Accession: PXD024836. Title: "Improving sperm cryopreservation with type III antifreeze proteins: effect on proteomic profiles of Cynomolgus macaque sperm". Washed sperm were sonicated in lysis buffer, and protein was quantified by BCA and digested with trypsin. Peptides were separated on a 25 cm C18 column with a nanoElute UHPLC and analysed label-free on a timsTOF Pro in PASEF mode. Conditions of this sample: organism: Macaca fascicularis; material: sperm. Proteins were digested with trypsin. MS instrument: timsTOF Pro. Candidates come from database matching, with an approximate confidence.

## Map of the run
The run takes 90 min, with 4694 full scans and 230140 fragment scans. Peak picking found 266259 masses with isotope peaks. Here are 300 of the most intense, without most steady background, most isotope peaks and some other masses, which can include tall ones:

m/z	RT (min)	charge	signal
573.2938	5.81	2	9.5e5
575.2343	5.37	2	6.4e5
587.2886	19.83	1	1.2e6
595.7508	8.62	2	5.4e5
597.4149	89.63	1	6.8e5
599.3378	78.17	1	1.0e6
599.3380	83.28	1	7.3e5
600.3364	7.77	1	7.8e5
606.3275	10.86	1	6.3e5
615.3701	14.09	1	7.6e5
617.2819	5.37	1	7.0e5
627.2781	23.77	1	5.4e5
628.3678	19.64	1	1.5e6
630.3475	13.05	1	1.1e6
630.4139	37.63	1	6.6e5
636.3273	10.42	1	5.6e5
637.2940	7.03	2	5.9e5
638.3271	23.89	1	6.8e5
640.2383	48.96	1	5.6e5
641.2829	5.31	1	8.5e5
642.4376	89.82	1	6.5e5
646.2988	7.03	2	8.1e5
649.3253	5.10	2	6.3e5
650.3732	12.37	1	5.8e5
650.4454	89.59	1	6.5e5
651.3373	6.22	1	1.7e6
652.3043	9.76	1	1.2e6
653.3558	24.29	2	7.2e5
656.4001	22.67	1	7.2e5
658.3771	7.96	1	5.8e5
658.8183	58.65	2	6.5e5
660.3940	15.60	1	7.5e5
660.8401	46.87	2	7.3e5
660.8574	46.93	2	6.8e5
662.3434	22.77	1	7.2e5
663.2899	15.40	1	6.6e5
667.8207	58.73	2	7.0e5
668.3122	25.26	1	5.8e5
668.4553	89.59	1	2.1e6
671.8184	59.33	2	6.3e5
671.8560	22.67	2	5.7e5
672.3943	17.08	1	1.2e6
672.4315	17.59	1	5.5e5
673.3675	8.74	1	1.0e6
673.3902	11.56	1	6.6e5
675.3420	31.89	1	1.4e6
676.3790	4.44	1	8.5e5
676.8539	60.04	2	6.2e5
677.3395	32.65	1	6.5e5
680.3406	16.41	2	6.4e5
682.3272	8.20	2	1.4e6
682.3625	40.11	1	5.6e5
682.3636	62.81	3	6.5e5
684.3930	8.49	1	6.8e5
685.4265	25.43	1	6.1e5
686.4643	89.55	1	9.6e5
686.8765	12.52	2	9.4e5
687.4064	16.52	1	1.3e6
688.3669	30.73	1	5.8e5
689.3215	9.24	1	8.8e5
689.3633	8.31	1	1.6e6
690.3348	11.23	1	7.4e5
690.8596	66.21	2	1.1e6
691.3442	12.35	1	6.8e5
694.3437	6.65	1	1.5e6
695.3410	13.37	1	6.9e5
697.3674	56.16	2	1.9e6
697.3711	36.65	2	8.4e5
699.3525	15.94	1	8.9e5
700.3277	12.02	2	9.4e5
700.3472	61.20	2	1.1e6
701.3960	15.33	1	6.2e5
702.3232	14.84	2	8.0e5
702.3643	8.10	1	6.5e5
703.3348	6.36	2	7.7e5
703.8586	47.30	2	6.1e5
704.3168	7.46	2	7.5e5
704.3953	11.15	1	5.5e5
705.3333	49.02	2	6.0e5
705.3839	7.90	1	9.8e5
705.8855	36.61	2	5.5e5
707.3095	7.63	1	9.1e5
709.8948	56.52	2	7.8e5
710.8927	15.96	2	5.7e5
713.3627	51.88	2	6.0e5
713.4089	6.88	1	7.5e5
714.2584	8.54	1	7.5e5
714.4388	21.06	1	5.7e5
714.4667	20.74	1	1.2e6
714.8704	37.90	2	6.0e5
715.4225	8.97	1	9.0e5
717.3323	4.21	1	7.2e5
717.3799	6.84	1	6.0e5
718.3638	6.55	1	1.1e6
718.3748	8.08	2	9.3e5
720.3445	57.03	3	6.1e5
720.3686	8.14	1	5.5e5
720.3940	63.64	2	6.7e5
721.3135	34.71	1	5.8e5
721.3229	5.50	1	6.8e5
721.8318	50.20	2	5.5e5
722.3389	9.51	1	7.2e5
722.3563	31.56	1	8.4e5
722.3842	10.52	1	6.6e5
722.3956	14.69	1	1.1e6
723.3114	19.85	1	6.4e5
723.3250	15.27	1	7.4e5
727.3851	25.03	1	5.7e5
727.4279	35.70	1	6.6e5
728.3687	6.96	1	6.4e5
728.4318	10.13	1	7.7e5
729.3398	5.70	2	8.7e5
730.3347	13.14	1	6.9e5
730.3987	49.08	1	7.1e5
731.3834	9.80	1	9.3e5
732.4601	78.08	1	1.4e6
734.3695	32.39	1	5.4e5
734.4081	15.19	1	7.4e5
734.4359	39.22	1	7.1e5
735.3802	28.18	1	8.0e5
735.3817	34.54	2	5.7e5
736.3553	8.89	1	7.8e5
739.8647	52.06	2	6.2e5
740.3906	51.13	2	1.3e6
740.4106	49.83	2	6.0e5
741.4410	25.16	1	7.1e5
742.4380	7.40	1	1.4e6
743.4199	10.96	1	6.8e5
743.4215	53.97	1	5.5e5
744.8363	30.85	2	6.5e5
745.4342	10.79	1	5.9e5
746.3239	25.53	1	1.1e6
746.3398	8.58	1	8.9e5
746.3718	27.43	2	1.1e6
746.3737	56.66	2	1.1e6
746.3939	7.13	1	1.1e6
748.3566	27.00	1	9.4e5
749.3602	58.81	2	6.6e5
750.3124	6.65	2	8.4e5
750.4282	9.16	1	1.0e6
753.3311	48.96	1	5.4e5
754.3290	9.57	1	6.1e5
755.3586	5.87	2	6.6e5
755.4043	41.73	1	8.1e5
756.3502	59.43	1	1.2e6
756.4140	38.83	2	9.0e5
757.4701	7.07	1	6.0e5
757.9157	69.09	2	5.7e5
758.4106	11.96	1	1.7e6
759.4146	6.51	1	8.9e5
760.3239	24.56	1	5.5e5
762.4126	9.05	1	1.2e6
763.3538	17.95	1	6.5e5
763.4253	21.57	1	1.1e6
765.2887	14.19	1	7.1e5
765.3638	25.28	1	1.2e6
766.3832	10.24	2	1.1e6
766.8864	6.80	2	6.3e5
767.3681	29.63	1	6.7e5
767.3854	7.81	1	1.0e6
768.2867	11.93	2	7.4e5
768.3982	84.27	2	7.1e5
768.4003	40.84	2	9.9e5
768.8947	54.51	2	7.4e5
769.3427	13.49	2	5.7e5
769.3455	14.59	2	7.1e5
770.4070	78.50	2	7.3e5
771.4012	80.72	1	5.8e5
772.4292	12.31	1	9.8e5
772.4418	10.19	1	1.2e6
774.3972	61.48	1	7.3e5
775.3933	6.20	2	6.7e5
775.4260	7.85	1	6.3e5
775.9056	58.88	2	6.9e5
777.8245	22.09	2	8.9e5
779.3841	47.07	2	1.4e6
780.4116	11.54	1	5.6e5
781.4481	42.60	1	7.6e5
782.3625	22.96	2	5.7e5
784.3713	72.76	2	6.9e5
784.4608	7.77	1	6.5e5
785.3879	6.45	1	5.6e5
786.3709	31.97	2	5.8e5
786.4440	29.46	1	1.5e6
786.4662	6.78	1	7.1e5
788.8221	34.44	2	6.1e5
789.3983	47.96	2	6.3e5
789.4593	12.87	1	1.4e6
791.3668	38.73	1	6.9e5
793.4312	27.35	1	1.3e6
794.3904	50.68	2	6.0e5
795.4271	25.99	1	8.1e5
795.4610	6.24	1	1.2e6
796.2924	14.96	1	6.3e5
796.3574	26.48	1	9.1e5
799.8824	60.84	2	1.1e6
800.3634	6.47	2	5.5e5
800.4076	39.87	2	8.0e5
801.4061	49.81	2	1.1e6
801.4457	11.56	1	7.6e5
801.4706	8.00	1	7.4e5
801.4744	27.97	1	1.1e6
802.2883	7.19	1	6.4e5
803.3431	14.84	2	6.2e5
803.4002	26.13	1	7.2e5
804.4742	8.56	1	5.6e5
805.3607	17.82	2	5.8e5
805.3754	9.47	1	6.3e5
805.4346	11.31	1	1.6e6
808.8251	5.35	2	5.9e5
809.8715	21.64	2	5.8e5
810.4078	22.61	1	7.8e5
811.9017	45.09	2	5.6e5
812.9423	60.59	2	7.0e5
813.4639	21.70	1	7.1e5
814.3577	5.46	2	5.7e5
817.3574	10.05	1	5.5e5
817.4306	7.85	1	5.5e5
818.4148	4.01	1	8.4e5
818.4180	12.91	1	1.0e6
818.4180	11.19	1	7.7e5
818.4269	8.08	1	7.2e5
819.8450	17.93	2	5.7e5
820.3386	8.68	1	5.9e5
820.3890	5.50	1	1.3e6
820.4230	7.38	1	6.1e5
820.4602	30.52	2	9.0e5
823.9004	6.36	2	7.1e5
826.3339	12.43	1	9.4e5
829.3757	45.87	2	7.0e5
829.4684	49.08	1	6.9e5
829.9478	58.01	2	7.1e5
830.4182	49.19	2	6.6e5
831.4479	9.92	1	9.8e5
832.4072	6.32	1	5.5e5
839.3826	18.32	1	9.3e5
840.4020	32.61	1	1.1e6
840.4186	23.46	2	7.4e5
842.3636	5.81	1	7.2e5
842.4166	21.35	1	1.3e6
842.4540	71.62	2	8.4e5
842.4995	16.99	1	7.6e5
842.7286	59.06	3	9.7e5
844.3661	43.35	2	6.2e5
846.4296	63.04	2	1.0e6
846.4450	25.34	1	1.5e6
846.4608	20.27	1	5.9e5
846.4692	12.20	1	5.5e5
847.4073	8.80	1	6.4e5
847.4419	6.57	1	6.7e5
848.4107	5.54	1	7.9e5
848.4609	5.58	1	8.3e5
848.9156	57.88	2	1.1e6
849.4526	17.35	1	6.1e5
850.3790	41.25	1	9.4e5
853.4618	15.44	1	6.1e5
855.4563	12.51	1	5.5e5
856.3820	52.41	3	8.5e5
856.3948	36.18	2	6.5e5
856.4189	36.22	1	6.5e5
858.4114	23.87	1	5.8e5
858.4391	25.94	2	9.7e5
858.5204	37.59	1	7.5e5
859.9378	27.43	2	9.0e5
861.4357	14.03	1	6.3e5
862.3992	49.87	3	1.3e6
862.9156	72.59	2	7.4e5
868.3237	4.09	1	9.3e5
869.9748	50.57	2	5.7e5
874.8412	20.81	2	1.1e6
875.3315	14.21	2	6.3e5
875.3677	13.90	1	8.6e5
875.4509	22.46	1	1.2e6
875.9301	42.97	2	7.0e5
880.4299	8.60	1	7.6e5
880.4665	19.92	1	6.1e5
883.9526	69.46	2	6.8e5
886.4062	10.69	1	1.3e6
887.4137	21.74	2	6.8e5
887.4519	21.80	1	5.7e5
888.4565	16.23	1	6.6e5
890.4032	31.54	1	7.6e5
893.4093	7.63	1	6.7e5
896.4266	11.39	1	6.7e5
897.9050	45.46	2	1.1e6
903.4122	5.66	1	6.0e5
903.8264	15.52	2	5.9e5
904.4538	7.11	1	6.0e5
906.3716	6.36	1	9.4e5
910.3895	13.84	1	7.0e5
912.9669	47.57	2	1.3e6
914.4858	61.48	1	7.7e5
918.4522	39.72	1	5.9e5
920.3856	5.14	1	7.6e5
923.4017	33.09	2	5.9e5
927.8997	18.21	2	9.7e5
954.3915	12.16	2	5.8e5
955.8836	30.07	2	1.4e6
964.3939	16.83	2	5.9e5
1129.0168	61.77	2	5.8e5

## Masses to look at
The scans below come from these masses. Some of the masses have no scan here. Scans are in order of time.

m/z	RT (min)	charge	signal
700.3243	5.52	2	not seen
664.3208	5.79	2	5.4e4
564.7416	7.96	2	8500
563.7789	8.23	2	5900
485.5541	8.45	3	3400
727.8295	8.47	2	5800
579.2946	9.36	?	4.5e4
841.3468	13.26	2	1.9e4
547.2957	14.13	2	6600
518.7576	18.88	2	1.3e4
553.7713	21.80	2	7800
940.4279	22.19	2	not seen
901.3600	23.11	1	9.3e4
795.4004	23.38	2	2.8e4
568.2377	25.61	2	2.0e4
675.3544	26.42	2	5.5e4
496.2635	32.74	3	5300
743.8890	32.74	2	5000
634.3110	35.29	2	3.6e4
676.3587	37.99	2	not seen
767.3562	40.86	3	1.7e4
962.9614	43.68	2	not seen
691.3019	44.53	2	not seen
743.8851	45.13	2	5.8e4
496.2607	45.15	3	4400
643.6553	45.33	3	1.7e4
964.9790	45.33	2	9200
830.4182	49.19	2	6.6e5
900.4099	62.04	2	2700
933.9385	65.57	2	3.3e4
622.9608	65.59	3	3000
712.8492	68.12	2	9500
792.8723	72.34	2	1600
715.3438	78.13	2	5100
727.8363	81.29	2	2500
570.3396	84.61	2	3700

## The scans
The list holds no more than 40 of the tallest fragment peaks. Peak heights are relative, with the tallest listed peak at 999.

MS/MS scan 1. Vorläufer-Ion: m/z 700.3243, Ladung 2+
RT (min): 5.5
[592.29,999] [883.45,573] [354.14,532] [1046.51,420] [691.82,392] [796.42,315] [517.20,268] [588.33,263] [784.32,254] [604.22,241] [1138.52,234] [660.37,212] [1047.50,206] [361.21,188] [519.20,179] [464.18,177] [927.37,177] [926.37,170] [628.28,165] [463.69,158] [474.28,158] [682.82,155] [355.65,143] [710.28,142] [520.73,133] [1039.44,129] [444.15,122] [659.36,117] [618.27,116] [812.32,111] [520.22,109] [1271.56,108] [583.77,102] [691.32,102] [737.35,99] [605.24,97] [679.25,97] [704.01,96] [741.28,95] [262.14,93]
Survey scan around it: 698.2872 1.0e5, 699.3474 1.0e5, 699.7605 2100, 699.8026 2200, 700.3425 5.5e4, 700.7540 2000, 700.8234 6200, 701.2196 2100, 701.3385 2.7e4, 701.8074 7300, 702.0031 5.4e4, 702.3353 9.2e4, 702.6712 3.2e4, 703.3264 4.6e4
Fragment ions: y2 = 262.14, b3 = 354.14, y3 = 361.21, b8++ = 463.69, y4 = 474.28, b4 = 517.20, b9++ = 520.22, b9++ M+1 = 520.73, y10-NH3++ = 583.77, y5 = 588.33, y10++ = 592.29, b5 = 604.22, b11-H2O++ = 618.27, y6 = 659.36, parent-H2O++ = 691.32, parent-NH3++ = 691.82, b6 = 741.28, a7 = 784.32, y7 = 796.42, b7 = 812.32, y8 = 883.45, b8 = 926.37, b8 M+1 = 927.37, b9 = 1039.44, y9 = 1046.51, b10 = 1138.52
Best candidate: TDHYSHANLVDK
Chance of being right: 0.99
Also possible: none close

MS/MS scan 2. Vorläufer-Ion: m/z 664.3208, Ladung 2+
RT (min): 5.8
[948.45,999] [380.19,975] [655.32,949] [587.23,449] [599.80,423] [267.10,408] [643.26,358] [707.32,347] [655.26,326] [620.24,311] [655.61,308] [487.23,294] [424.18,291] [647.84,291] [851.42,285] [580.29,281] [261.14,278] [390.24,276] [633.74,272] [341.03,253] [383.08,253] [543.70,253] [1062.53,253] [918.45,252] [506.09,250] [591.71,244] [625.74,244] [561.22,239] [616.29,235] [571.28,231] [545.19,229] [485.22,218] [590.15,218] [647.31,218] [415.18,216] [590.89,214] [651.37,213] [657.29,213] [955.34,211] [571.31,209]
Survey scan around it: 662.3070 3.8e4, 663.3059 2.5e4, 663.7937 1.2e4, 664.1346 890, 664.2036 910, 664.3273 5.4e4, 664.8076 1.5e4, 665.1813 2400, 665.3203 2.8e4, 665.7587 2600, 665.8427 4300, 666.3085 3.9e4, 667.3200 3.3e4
Fragment ions: b2 = 267.10, b3 = 380.19, y10++ = 599.80, parent-H2O++ = 655.32, y6 = 707.32, b7 = 851.42, y8 = 948.45
Best candidate: EHLIQETSENK
Chance of being right: 0.90
Also possible: none close

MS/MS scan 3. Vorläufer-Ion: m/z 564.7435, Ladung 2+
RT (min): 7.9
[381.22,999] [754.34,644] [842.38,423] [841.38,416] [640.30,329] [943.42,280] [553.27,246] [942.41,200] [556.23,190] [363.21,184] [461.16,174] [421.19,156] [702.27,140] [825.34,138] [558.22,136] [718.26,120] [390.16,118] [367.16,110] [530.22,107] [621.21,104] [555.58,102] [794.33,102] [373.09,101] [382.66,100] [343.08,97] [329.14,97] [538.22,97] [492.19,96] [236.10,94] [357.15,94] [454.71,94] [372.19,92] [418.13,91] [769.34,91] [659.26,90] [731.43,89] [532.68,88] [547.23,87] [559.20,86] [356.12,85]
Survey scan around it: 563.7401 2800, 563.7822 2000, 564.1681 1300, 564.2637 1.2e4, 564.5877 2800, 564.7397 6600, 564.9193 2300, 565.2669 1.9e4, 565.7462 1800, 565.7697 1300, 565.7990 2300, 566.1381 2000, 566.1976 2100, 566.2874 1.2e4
Fragment ions: b4-H2O = 357.15, y3-H2O = 363.21, y3 = 381.22, internal-TSNS = 390.16, y8++ = 421.19, y5 = 553.27, parent-NH3++ = 556.23, b6-H2O = 558.22, b6-NH3 = 559.20, y6 = 640.30, y7 = 754.34, y8 = 841.38, y8 M+1 = 842.38, y9 = 942.41
Best candidate: GETSNSGDPHK
Chance of being right: 0.99
Also possible: none close

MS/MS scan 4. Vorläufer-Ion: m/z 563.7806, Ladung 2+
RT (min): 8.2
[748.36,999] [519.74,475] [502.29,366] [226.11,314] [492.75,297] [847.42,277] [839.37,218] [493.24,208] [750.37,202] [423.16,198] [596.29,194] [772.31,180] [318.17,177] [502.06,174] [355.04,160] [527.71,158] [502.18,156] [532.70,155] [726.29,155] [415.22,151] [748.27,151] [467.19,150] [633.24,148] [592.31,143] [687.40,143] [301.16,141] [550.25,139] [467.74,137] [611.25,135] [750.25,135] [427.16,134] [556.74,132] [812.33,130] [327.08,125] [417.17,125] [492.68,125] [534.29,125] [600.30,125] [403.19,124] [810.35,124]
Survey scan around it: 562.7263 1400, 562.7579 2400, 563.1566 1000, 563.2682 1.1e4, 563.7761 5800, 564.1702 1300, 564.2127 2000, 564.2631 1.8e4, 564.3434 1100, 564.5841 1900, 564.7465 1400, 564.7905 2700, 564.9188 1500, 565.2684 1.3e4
Fragment ions: y3 = 318.17, y5 = 502.29, y6-NH3 = 600.30, y7 = 748.36, y8 = 847.42
Best candidate: AAHVMDLAGNK
Chance of being right: 0.99
Also possible: none close

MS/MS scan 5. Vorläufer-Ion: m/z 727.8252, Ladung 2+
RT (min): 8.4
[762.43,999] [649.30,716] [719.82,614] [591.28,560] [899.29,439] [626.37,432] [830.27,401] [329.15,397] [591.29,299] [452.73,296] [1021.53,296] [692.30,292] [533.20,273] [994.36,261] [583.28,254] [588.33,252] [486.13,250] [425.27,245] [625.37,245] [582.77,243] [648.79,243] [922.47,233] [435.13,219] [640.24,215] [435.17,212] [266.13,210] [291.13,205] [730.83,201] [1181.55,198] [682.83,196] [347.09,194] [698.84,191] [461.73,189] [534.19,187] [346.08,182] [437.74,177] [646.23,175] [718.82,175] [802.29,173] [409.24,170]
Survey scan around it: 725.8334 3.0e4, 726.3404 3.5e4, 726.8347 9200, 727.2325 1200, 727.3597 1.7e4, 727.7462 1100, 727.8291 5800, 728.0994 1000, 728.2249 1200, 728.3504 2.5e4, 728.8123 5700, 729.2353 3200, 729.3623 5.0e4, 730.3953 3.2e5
Fragment ions: y3 = 425.27, y7-H2O++ = 452.73, y7++ = 461.73, b5 = 533.20, y9-NH3++ = 582.77, y9-NH3++ M+1 = 583.28, y9++ = 591.29, y5 = 625.37, y10++ = 648.79, y11++ = 692.30, parent-H2O++ = 718.82, y6 = 762.43, a7 = 802.29, b7 = 830.27, b8-H2O = 899.29, y7 = 922.47, y8 = 1021.53, y9 = 1181.55
Best candidate: ASDC[Carbamidomethyl]VC[Carbamidomethyl]HSLHLR
Chance of being right: 0.99
Also possible: none close

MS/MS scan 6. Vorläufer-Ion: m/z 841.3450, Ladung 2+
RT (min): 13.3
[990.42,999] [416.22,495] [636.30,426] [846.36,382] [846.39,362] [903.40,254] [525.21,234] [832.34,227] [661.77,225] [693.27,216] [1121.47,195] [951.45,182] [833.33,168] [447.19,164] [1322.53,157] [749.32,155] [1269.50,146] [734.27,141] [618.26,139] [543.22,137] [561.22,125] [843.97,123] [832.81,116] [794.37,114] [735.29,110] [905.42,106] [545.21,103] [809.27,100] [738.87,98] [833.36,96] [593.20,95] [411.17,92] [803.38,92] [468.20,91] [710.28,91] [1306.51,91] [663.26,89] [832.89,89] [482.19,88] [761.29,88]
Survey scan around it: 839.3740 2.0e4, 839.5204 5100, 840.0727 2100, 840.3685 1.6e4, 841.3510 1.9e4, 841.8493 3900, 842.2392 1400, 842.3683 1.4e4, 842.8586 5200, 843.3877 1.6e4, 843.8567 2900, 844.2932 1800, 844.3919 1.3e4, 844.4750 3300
Fragment ions: b4 = 447.19, b5-H2O = 543.22, b5 = 561.22, y12++ = 618.26, y13++ = 661.77, y7 = 749.32, b7-H2O = 761.29, parent-H2O++ = 832.34, y8 = 846.39, y9 = 903.40, y10 = 990.42, y11 = 1121.47, y13 = 1322.53
Best candidate: EMVSNMSGPSGEEEAK
Chance of being right: 0.90
Also possible: none close

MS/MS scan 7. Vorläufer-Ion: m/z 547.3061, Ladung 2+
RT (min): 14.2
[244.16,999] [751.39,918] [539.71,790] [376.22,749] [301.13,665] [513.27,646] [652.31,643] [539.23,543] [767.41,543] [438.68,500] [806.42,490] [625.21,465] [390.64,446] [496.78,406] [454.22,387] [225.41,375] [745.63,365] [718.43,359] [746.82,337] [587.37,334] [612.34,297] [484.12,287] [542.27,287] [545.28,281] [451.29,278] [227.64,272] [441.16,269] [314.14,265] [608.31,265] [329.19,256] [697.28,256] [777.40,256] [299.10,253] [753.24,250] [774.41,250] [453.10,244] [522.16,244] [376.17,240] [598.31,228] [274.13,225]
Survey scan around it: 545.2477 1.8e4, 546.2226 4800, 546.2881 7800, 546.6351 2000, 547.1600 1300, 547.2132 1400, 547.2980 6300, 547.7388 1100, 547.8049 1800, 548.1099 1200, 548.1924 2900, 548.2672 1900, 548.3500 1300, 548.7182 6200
Fragment ions: b3 = 376.17, y8++ = 496.78, b4 = 539.23, b5 = 652.31, b6 = 751.39
Best candidate: THHYLVVPK
Chance of being right: 0.95
Also possible: none close

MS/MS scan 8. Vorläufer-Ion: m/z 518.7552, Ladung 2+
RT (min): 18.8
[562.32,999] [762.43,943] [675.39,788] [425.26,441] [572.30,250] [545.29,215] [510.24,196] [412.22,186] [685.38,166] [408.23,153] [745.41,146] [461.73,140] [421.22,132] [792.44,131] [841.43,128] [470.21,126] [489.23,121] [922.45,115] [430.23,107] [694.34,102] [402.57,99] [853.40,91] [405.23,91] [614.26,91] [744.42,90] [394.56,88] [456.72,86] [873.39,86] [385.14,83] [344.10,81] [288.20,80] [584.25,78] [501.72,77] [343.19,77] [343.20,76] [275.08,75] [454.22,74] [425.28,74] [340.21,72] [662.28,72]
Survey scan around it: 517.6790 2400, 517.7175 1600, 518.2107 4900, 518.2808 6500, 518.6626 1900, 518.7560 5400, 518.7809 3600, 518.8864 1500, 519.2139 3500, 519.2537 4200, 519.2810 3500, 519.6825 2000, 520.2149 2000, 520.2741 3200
Fragment ions: b2 = 275.08, y2 = 288.20, b3-H2O = 344.10, y3-NH3 = 408.23, y3 = 425.26, y7++ = 461.73, parent-NH3++ = 510.24, y4-NH3 = 545.29, y4 = 562.32, y5 = 675.39, y6-H2O = 744.42, y6-NH3 = 745.41, y6 = 762.43, y7 = 922.45
Best candidate: NC[Carbamidomethyl]SLHHLR
Chance of being right: 0.99
Also possible: none close

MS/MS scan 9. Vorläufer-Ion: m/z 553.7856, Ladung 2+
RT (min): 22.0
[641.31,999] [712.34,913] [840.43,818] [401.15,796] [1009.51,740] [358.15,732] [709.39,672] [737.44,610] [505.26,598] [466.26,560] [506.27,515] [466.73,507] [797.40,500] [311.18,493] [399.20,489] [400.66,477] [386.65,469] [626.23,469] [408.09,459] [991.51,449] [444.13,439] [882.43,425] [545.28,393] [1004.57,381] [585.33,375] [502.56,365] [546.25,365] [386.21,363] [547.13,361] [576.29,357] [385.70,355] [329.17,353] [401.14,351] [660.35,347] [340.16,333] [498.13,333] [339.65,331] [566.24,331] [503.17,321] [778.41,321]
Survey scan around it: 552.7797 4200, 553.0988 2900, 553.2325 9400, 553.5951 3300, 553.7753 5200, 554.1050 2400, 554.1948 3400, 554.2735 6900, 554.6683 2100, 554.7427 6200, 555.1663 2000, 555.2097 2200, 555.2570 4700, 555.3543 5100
Fragment ions: internal-GHY = 358.15, b8++ = 399.20, b5 = 466.26, y9++ = 505.26, internal-PSIAH = 506.27, parent-NH3++ = 545.28, y5 = 641.31, b7 = 660.35, y6 = 712.34, b8 = 797.40, y9-H2O = 991.51, y9 = 1009.51
Best candidate: PPSIAHGHYK
Chance of being right: 0.98
Also possible: none close

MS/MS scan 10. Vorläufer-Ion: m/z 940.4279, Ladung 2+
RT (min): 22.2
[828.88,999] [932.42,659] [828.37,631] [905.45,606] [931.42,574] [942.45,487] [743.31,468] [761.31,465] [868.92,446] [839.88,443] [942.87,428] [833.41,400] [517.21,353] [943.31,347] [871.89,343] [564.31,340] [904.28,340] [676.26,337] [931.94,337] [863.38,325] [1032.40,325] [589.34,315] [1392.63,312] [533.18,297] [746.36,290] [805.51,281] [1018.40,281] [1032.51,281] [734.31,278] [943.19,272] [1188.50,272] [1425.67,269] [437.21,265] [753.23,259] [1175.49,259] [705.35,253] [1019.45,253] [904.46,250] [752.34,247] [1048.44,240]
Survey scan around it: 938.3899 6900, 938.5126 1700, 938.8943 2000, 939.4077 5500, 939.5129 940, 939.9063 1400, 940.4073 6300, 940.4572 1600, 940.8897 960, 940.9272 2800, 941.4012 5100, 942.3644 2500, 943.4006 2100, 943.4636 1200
Fragment ions: y6 = 705.35, b6-H2O = 743.31, b6 = 761.31, y14++ = 828.37, y14++ M+1 = 828.88, y7 = 833.41, y15-NH3++ = 863.38, y15++ = 871.89, y8 = 904.46, parent-H2O++ = 931.42, parent-NH3++ = 931.94, y9 = 1032.51, b10 = 1175.49
Best candidate: HSPEYFSQAQTLC[Carbamidomethyl]SPK
Chance of being right: 0.90
Also possible: none close

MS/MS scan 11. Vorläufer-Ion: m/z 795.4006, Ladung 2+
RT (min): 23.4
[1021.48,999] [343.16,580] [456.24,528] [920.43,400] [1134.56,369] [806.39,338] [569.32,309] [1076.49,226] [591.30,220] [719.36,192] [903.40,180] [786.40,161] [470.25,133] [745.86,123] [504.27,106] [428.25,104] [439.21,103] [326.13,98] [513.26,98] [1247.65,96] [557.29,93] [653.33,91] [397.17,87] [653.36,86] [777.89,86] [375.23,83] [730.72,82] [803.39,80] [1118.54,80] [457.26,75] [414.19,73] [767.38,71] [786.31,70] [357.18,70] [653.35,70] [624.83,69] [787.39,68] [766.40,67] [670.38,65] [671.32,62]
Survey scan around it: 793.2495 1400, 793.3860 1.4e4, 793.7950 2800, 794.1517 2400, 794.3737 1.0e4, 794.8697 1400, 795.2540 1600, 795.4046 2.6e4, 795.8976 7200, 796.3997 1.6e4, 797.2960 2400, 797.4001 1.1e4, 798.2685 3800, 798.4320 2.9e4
Fragment ions: b3-NH3 = 326.13, b3 = 343.16, internal-NEL = 357.18, y3 = 375.23, a4 = 428.25, b4-NH3 = 439.21, b4 = 456.24, internal-ELIT = 457.26, internal-NELI = 470.25, y4 = 504.27, b5 = 569.32, y5 = 591.30, b6-NH3 = 653.35, b6 = 670.38, y6 = 719.36, y13++ = 745.86, b7-H2O = 766.40, b7-NH3 = 767.38, parent-H2O++ = 786.40, y7 = 806.39, y8-NH3 = 903.40, y8 = 920.43, y9 = 1021.48, y10 = 1134.56, y11 = 1247.65
Best candidate: VNELITNSQSEISR
Chance of being right: 0.99
Also possible: none close

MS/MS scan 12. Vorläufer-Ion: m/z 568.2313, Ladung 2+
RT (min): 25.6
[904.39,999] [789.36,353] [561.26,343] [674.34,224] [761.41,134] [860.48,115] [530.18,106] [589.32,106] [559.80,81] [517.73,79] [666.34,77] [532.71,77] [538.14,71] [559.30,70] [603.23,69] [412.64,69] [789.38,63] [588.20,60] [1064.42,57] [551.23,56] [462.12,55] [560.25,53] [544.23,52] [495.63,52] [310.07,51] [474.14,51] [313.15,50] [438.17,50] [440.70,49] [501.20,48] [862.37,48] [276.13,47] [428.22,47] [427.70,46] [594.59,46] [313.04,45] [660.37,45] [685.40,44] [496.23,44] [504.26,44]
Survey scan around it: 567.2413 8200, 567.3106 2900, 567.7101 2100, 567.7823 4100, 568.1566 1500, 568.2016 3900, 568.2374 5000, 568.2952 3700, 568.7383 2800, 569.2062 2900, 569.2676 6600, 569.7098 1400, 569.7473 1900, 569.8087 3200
Fragment ions: y4-H2O = 428.22, b4 = 462.12, y9++ = 532.71, y5-NH3 = 544.23, y5 = 561.26, y6 = 674.34, y7 = 789.36, y8 = 904.39, y9 = 1064.42
Best candidate: AC[Carbamidomethyl]DDLDEAAR
Chance of being right: 0.99
Also possible: none close

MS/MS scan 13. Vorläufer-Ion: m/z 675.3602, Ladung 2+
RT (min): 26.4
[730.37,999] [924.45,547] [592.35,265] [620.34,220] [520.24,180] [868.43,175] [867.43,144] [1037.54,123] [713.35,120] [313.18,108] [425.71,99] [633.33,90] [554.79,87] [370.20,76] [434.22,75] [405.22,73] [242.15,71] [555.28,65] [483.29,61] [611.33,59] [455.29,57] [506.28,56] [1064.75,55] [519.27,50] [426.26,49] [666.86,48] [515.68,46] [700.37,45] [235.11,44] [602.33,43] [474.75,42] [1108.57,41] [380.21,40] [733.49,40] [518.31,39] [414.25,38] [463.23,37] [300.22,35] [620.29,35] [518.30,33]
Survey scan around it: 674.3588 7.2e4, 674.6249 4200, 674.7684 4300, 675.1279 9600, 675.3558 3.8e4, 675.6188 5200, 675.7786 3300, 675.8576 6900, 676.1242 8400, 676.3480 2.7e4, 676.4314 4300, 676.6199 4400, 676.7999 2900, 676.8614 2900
Fragment ions: internal-HP = 235.11, b3 = 242.15, b4 = 313.18, internal-LGHP = 405.22, y9-NH3++ = 425.71, b5 = 426.26, y9++ = 434.22, a6 = 455.29, y5 = 463.23, b6 = 483.29, y11++ = 519.27, y6 = 520.24, y12++ = 554.79, a7 = 592.35, b7-H2O = 602.33, y13++ = 611.33, b7 = 620.34, y7 = 633.33, parent-NH3++ = 666.86, y8-NH3 = 713.35, y8 = 730.37, y9 = 867.43, y10 = 924.45, y11 = 1037.54, y12 = 1108.57
Best candidate: GAIALGHPLGGSGSR
Chance of being right: 0.99
Also possible: none close

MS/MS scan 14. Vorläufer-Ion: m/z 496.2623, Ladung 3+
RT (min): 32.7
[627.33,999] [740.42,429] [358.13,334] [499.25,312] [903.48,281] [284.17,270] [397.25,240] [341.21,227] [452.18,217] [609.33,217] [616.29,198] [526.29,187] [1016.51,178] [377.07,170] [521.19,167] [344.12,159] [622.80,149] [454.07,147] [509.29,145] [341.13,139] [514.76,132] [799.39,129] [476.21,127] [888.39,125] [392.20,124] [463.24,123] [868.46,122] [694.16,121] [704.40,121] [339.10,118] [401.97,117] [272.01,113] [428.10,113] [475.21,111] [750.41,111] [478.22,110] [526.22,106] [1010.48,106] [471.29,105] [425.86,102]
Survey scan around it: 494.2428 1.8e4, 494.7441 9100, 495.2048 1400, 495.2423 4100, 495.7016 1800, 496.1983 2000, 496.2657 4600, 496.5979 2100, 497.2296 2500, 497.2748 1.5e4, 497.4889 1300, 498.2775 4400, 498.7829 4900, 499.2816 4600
Fragment ions: y2 = 284.17, b3 = 341.21, internal-NEN = 358.13, y3 = 397.25, internal-NENY = 521.19, y4 = 526.29, y5-H2O = 609.33, y5 = 627.33, y6 = 740.42, y7 = 903.48
Best candidate: ILNENYLTELHK
Chance of being right: 0.99
Also possible: none close

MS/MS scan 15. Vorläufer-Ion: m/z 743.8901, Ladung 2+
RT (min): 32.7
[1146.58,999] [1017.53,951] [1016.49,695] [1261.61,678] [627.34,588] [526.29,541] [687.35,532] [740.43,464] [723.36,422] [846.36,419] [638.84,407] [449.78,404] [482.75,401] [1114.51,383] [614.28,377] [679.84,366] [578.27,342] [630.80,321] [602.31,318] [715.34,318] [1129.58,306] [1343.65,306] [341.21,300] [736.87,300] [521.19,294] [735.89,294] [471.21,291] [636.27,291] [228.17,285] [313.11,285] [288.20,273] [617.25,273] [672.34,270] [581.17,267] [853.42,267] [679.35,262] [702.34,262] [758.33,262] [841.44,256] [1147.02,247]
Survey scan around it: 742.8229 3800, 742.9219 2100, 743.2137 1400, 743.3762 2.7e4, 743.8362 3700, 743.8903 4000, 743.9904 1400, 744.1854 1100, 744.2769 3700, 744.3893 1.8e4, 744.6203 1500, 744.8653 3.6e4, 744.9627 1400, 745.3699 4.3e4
Same neutral mass as scan 14, in a different charge state and at about the same time. Recurring here: scan 14's b3, y4, y5 and y6.
Fragment ions: b3 = 341.21, internal-LNEN = 471.21, internal-NENY = 521.19, y4 = 526.29, y5 = 627.34, y10++ = 630.80, y11++ = 687.35, y6 = 740.43, y8 = 1017.53, y9 = 1146.58
Best candidate: ILNENYLTELHK
Chance of being right: 0.99
Also possible: none close

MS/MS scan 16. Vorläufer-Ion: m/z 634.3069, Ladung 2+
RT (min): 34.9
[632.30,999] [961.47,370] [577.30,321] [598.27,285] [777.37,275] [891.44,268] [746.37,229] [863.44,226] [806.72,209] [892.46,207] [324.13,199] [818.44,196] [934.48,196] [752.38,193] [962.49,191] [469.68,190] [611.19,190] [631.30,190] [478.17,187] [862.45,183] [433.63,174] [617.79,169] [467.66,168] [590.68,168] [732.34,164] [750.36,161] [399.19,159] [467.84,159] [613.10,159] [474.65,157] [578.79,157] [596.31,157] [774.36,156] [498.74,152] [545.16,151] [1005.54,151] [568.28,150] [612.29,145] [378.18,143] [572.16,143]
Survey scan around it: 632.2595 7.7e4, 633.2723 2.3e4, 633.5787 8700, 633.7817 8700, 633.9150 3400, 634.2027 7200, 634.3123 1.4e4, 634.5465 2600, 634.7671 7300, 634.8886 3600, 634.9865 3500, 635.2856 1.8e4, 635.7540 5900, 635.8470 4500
Fragment ions: y3 = 378.18, y8++ = 498.74, y9-NH3++ = 568.28, b5-H2O = 612.29, y6 = 752.38, b6 = 777.37, b8 = 961.47
Best candidate: DRFPNFLAC[Carbamidomethyl]K
Chance of being right: 0.95
Also possible: none close

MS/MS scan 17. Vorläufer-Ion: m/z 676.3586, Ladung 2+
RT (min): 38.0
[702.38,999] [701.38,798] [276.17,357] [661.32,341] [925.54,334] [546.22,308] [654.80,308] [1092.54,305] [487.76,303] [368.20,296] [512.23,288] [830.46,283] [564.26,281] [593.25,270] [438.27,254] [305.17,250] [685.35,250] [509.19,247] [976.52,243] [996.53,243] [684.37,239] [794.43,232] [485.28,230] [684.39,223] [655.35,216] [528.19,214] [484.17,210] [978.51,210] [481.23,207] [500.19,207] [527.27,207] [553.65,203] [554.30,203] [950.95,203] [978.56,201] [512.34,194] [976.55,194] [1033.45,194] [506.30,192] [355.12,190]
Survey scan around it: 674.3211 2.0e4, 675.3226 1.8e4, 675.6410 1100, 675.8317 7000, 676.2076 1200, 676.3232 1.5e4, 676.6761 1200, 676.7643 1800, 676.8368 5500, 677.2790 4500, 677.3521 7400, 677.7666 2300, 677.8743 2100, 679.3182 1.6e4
Fragment ions: b8-NH3++ = 481.23, y6 = 701.38, y8 = 976.55, b8 = 978.51, b9 = 1092.54
Best candidate: DLFFKPETNIK
Chance of being right: 0.90
Also possible: none close

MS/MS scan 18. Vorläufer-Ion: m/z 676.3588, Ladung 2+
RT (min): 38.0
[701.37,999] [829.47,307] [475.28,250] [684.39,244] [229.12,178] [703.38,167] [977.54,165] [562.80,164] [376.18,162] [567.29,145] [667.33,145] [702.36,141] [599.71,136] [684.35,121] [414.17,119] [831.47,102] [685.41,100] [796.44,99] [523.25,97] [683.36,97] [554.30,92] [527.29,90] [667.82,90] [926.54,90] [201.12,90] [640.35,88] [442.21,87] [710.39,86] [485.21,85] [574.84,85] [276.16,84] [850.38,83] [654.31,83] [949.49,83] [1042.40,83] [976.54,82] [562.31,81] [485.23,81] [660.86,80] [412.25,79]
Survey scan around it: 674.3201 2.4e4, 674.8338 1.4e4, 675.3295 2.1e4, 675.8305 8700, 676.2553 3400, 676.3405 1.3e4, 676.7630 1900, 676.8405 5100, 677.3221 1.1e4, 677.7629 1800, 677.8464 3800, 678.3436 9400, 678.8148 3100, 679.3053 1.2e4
Fragment ions: a2 = 201.12, b2 = 229.12, b3 = 376.18, y4 = 475.28, b4 = 523.25, y9++ = 562.31, y6-H2O = 683.36, y6-NH3 = 684.35, y6 = 701.37, y7 = 829.47, y8 = 976.54
Best candidate: DLFFKPETNIK
Chance of being right: 0.99
Also possible: none close

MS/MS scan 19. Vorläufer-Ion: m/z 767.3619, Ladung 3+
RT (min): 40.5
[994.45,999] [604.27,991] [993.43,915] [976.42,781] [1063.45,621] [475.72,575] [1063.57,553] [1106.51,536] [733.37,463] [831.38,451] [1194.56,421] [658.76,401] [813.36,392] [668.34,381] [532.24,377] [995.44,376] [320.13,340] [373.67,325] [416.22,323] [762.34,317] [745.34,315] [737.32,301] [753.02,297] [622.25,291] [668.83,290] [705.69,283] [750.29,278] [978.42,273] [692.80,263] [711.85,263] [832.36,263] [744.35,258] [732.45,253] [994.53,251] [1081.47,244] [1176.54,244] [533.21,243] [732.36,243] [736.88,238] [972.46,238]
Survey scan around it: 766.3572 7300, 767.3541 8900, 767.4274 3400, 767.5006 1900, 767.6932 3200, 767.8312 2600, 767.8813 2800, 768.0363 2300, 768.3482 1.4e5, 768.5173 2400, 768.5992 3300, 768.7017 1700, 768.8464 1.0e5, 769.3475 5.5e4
Fragment ions: y4 = 416.22, b10-H2O++ = 532.24, y6 = 604.27, b7 = 744.35, b8-H2O = 813.36, b8 = 831.38, y9-NH3 = 976.42, y18-NH3++ = 978.42, y9 = 993.43, b9 = 994.45, b10-H2O = 1063.45, b10 = 1081.47, b11-H2O = 1176.54, b11 = 1194.56
Best candidate: KAQDTAESYSLISMK[Carbamyl]GMGDPK
Chance of being right: 0.40
Also possible: none close

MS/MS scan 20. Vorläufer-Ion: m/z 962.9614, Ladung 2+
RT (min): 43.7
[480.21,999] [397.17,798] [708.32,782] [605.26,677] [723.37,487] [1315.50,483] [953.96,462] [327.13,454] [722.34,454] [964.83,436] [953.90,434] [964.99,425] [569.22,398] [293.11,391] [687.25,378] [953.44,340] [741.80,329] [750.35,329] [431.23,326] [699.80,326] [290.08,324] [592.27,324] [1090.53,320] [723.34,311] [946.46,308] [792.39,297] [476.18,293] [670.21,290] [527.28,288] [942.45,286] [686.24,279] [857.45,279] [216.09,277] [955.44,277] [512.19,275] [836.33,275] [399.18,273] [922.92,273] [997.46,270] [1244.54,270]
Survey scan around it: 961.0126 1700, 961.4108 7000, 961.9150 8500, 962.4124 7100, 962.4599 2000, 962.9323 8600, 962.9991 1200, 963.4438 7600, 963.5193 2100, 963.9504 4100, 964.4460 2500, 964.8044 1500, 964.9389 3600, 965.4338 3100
Fragment ions: -
Best candidate: no confident match

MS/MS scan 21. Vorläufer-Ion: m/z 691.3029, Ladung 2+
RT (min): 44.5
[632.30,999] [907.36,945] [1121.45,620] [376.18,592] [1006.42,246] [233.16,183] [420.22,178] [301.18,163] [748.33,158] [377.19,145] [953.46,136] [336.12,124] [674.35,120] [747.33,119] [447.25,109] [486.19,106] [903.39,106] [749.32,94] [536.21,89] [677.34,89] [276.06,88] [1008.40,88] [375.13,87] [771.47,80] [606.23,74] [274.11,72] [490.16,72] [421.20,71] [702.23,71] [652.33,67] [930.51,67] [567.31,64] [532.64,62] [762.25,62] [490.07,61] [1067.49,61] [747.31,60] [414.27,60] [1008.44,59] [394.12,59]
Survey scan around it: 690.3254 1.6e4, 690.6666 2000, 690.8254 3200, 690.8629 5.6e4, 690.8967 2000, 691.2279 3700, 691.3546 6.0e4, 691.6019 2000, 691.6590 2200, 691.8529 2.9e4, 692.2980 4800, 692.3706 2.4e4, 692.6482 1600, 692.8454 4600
Fragment ions: a2 = 233.16, internal-WS = 274.11, internal-C[Carbamidomethyl]D = 276.06, internal-DVC[Carbamidomethyl] = 375.13, b3 = 376.18, y3 = 420.22, internal-PDWS = 486.19, internal-DVC[Carbamidomethyl]D = 490.16, y5 = 632.30, y6 = 747.33, y7 = 907.36, y8 = 1006.42, y9 = 1121.45
Best candidate: FLDVC[Carbamidomethyl]DPDWSK
Chance of being right: 0.99
Also possible: none close

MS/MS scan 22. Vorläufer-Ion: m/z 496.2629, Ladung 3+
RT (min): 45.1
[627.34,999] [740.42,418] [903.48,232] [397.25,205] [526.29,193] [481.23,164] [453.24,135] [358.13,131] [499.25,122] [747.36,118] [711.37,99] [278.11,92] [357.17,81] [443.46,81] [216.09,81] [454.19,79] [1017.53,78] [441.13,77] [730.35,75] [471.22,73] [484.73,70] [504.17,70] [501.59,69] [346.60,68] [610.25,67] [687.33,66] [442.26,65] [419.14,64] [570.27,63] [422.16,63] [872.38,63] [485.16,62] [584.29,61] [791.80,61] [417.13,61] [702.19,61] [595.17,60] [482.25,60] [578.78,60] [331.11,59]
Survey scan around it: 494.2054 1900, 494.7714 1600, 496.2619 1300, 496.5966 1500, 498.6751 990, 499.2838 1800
The same neutral mass as scan 15, in a different charge state, but 12 min later. Recurring here: that scan's y4, y5, y6 and y8.
Fragment ions: internal-NY = 278.11, internal-NEN = 358.13, y3 = 397.25, internal-LNEN = 471.22, y4 = 526.29, y5 = 627.34, y6 = 740.42, b6 = 747.36, y7 = 903.48, y8 = 1017.53
Best candidate: ILNENYLTELHK
Chance of being right: 0.99
Also possible: none close

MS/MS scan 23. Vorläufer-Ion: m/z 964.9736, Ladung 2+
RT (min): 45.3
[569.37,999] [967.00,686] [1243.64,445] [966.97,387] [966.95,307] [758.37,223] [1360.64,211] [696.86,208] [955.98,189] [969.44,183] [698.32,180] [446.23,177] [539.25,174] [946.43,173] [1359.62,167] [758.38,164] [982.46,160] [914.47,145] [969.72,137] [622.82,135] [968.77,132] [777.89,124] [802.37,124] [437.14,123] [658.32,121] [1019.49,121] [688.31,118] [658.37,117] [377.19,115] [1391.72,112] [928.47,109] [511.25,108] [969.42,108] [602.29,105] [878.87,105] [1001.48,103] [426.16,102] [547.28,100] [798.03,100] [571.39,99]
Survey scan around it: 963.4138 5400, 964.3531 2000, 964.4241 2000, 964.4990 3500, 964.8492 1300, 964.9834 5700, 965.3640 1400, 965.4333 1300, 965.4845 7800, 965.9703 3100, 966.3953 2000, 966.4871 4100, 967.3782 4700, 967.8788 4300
Fragment ions: y4 = 446.23, a4 = 511.25, b4 = 539.25, y5 = 547.28, y7 = 758.38, y11 = 1243.64
Best candidate: LFDYFPKPYPNTEAAR
Chance of being right: 0.90
Also possible: none close

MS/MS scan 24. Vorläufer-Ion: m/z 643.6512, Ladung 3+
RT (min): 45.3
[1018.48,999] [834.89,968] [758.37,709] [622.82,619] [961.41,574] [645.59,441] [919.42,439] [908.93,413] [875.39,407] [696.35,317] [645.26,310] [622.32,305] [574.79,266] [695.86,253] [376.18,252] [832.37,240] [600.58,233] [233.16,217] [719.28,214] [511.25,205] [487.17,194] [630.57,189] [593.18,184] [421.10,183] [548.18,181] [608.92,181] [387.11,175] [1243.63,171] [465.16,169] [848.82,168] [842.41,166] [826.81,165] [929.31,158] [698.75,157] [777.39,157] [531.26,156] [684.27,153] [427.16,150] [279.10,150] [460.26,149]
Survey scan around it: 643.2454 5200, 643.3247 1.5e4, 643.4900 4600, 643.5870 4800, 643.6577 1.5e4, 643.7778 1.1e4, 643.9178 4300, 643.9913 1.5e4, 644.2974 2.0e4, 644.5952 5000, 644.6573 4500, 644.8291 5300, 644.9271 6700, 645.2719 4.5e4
Fragment ions: a2 = 233.16, b3 = 376.18, y11++ = 622.32, y12++ = 695.86, y7 = 758.37, y13++ = 777.39, y14++ = 834.89, b14++ = 842.41, y9 = 1018.48, y11 = 1243.63
Best candidate: LFDYFPKPYPNTEAAR
Chance of being right: 0.90
Also possible: none close

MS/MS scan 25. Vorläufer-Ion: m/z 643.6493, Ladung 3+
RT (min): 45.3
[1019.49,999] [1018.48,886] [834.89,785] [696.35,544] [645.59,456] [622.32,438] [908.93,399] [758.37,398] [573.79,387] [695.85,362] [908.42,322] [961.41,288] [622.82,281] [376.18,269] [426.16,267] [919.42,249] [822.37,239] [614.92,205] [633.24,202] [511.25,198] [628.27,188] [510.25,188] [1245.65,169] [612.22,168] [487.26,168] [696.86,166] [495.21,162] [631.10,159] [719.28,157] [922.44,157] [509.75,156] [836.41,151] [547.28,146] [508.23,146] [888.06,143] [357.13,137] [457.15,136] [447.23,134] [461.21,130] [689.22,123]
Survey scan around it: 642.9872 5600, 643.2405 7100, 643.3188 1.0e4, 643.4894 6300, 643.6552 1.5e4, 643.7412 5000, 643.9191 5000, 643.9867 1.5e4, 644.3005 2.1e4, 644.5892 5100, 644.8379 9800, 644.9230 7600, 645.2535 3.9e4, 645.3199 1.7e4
The same precursor as scan 24 and at about the same time. The peaks in common include that scan's b3, y7, y9, y11++, y12++ and y14++.
Fragment ions: b3 = 376.18, internal-FDY = 426.16, b7-H2O++ = 447.23, y9++ = 509.75, y9++ M+1 = 510.25, y5 = 547.28, y10++ = 573.79, y11++ = 622.32, y12++ = 695.85, y12++ M+1 = 696.35, y7 = 758.37, y14++ = 834.89, y15++ = 908.42, y15++ M+1 = 908.93, y9 = 1018.48, y9 M+1 = 1019.49
Best candidate: LFDYFPKPYPNTEAAR
Chance of being right: 0.90
Also possible: none close

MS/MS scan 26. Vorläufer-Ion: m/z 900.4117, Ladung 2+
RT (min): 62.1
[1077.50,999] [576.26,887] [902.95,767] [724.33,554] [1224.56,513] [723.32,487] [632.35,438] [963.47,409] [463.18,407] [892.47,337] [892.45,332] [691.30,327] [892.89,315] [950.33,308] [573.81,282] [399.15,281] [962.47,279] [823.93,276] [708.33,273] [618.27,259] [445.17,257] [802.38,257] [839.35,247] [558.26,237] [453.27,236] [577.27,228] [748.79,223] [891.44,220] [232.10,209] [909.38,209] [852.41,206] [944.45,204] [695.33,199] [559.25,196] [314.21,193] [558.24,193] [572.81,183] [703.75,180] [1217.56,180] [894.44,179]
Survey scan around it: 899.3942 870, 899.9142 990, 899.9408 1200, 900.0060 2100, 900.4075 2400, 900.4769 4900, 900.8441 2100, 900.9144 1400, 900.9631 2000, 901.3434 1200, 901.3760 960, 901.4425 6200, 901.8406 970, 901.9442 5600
Fragment ions: b4-H2O = 445.17, b4 = 463.18, b5-H2O = 558.26, b5 = 576.26, y6 = 632.35, a6 = 695.33, b6 = 723.32, y9 = 891.44, b8 = 909.38, y10-H2O = 944.45, y10 = 962.47, y11 = 1077.50, y12 = 1224.56
Best candidate: EAFDLFDADGSGTIDVK
Chance of being right: 0.90
Also possible: none close

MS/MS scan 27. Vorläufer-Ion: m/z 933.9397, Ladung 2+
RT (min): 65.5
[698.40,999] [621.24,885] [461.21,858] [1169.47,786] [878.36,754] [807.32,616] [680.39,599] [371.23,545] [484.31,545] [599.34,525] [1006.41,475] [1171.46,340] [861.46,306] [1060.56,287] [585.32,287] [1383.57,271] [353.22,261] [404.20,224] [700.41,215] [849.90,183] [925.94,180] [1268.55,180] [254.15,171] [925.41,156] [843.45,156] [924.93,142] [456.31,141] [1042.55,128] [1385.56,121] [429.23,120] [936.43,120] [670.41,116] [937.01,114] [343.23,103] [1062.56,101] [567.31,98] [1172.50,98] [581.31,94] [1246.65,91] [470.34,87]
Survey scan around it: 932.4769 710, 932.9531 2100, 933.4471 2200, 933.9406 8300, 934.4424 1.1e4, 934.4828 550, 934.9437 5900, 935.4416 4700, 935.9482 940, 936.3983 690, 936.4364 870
Fragment ions: b3-H2O = 254.15, a4 = 343.23, b4-H2O = 353.22, b4 = 371.23, y3 = 404.20, internal-TVID = 429.23, y4 = 461.21, b5 = 484.31, b6 = 599.34, y5 = 621.24, a7 = 670.41, b7-H2O = 680.39, b7 = 698.40, y6 = 807.32, b8-H2O = 843.45, b8 = 861.46, y7 = 878.36, parent-H2O++ = 924.93, y8 = 1006.41, b10-H2O = 1042.55, b10 = 1060.56, y9 = 1169.47, y10 = 1268.55, y11 = 1383.57
Best candidate: GLTVIDVYQAWC[Carbamidomethyl]GPC[Carbamidomethyl]K
Chance of being right: 0.99
Also possible: none close

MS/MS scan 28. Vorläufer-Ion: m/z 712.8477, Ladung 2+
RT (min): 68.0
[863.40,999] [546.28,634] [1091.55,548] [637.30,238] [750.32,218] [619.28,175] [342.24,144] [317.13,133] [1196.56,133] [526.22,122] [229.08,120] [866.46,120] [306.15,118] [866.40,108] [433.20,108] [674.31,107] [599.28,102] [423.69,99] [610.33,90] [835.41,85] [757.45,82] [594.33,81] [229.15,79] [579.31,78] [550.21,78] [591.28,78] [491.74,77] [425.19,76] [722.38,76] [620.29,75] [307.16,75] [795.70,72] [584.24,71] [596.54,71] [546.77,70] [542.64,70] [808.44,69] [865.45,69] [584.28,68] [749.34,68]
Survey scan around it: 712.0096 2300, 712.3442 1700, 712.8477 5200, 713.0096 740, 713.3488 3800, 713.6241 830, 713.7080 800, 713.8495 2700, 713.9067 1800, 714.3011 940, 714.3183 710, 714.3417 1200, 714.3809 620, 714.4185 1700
Fragment ions: y2 = 229.15, a2 = 306.15, y3 = 342.24, y10++ = 546.28, y5 = 610.33, internal-PEGPTH = 619.28, y7 = 808.44, y8 = 865.45, y10 = 1091.55, b10 = 1196.56
Best candidate: WFPEGPTHMLPL
Chance of being right: 0.99
Also possible: none close

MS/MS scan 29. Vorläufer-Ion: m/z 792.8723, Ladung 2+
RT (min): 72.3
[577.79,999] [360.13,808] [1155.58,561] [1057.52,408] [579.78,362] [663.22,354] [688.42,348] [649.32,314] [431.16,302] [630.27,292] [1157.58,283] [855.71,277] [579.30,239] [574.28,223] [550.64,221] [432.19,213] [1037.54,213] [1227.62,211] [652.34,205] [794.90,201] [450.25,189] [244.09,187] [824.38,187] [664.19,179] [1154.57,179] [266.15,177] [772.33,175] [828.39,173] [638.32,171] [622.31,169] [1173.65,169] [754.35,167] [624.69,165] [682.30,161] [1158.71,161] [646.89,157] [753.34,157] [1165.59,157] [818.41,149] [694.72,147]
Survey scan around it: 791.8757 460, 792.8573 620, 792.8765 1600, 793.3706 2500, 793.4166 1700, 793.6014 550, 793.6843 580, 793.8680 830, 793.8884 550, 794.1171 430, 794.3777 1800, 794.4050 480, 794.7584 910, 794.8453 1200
Fragment ions: internal-APP = 266.15, b2 = 360.13, b3 = 431.16, y6 = 574.28, y12++ = 577.79, y8 = 818.41, y11 = 1057.52, y12 = 1154.57
Best candidate: [Acetyl]-MWAPPAAIMGDGPTK
Chance of being right: 0.90
Also possible: none close

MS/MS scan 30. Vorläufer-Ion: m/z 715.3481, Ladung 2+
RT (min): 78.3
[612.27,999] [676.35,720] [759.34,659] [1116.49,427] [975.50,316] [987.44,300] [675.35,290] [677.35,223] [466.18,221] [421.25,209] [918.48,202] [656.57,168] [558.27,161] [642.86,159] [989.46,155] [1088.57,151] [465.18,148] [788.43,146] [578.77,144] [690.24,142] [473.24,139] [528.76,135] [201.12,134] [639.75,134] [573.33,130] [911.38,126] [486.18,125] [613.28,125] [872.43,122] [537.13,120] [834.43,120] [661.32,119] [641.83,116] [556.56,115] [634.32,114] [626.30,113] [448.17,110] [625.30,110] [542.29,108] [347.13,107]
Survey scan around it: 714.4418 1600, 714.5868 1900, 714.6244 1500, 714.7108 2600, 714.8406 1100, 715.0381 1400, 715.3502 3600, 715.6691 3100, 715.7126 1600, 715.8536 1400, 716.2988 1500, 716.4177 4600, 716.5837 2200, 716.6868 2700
Fragment ions: b5 = 558.27, y5 = 612.27, y6 = 759.34, y7 = 872.43, y8 = 987.44, y9 = 1116.49
Best candidate: LSLEDLFFGC[Carbamidomethyl]TK
Chance of being right: 0.90
Also possible: none close

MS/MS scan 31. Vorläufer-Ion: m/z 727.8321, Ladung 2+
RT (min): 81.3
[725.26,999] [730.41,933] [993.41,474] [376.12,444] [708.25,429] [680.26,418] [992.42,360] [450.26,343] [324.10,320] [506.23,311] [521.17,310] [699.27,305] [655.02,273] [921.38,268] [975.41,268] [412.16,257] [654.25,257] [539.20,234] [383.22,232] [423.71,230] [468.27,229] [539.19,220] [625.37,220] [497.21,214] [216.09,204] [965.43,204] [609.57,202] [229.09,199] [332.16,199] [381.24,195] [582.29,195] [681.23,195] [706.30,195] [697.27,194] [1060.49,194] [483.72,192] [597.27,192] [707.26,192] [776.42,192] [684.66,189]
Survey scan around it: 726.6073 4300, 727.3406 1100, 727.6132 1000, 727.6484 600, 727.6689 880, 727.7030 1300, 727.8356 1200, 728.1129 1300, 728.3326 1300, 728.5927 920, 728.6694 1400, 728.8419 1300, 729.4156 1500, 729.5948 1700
Fragment ions: b2 = 324.10, y3-H2O = 332.16, internal-C[Carbamidomethyl]NT = 376.12, internal-PVAIS = 468.27, b4-H2O = 521.17, b4 = 539.19, a5 = 697.27, b5 = 725.26, y7 = 730.41, b7 = 921.38, b8 = 992.42
Best candidate: YC[Carbamidomethyl]NTWPVAISML
Chance of being right: 0.85
Also possible: none close

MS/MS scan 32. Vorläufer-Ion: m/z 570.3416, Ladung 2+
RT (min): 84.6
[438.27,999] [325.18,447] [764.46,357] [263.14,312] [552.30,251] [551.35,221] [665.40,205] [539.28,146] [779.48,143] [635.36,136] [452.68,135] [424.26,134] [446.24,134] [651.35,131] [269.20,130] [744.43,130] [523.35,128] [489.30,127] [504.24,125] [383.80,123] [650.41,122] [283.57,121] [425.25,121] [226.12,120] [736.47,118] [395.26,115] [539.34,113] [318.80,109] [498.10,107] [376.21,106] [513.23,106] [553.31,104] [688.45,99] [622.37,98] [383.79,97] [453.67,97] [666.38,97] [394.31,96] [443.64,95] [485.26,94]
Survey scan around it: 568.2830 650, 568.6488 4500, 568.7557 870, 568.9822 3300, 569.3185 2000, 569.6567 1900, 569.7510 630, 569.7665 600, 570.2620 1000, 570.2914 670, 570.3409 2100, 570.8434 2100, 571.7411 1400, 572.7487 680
Fragment ions: y2 = 263.14, y3 = 376.21, b4 = 424.26, y4 = 489.30, b5 = 552.30, a7 = 736.47, b7 = 764.46
Best candidate: LNVPQVLLPF
Chance of being right: 0.98
Also possible: none close

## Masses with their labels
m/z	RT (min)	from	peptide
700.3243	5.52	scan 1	TDHYSHANLVDK
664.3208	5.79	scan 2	EHLIQETSENK
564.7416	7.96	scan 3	GETSNSGDPHK
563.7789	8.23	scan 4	AAHVMDLAGNK
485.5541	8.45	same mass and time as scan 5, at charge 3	ASDC[Carbamidomethyl]VC[Carbamidomethyl]HSLHLR
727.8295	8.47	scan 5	ASDC[Carbamidomethyl]VC[Carbamidomethyl]HSLHLR
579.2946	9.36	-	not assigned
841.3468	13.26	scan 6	EMVSNMSGPSGEEEAK
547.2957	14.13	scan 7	THHYLVVPK
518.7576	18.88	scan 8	NC[Carbamidomethyl]SLHHLR
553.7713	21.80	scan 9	PPSIAHGHYK
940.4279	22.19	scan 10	HSPEYFSQAQTLC[Carbamidomethyl]SPK
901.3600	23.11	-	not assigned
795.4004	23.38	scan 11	VNELITNSQSEISR
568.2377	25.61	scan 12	AC[Carbamidomethyl]DDLDEAAR
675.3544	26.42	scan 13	GAIALGHPLGGSGSR
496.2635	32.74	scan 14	ILNENYLTELHK
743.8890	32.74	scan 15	ILNENYLTELHK
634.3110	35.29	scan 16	DRFPNFLAC[Carbamidomethyl]K
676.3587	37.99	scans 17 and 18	DLFFKPETNIK
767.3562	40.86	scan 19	KAQDTAESYSLISMK[Carbamyl]GMGDPK (only a guess)
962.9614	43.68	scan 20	not assigned
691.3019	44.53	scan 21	FLDVC[Carbamidomethyl]DPDWSK
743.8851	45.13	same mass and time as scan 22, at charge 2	ILNENYLTELHK
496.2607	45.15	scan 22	ILNENYLTELHK
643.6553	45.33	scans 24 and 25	LFDYFPKPYPNTEAAR
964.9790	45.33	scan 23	LFDYFPKPYPNTEAAR
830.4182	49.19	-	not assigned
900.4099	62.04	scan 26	EAFDLFDADGSGTIDVK
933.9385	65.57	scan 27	GLTVIDVYQAWC[Carbamidomethyl]GPC[Carbamidomethyl]K
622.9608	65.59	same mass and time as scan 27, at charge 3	GLTVIDVYQAWC[Carbamidomethyl]GPC[Carbamidomethyl]K
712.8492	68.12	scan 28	WFPEGPTHMLPL
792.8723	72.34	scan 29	[Acetyl]-MWAPPAAIMGDGPTK
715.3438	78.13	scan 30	LSLEDLFFGC[Carbamidomethyl]TK
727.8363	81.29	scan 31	YC[Carbamidomethyl]NTWPVAISML
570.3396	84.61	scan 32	LNVPQVLLPF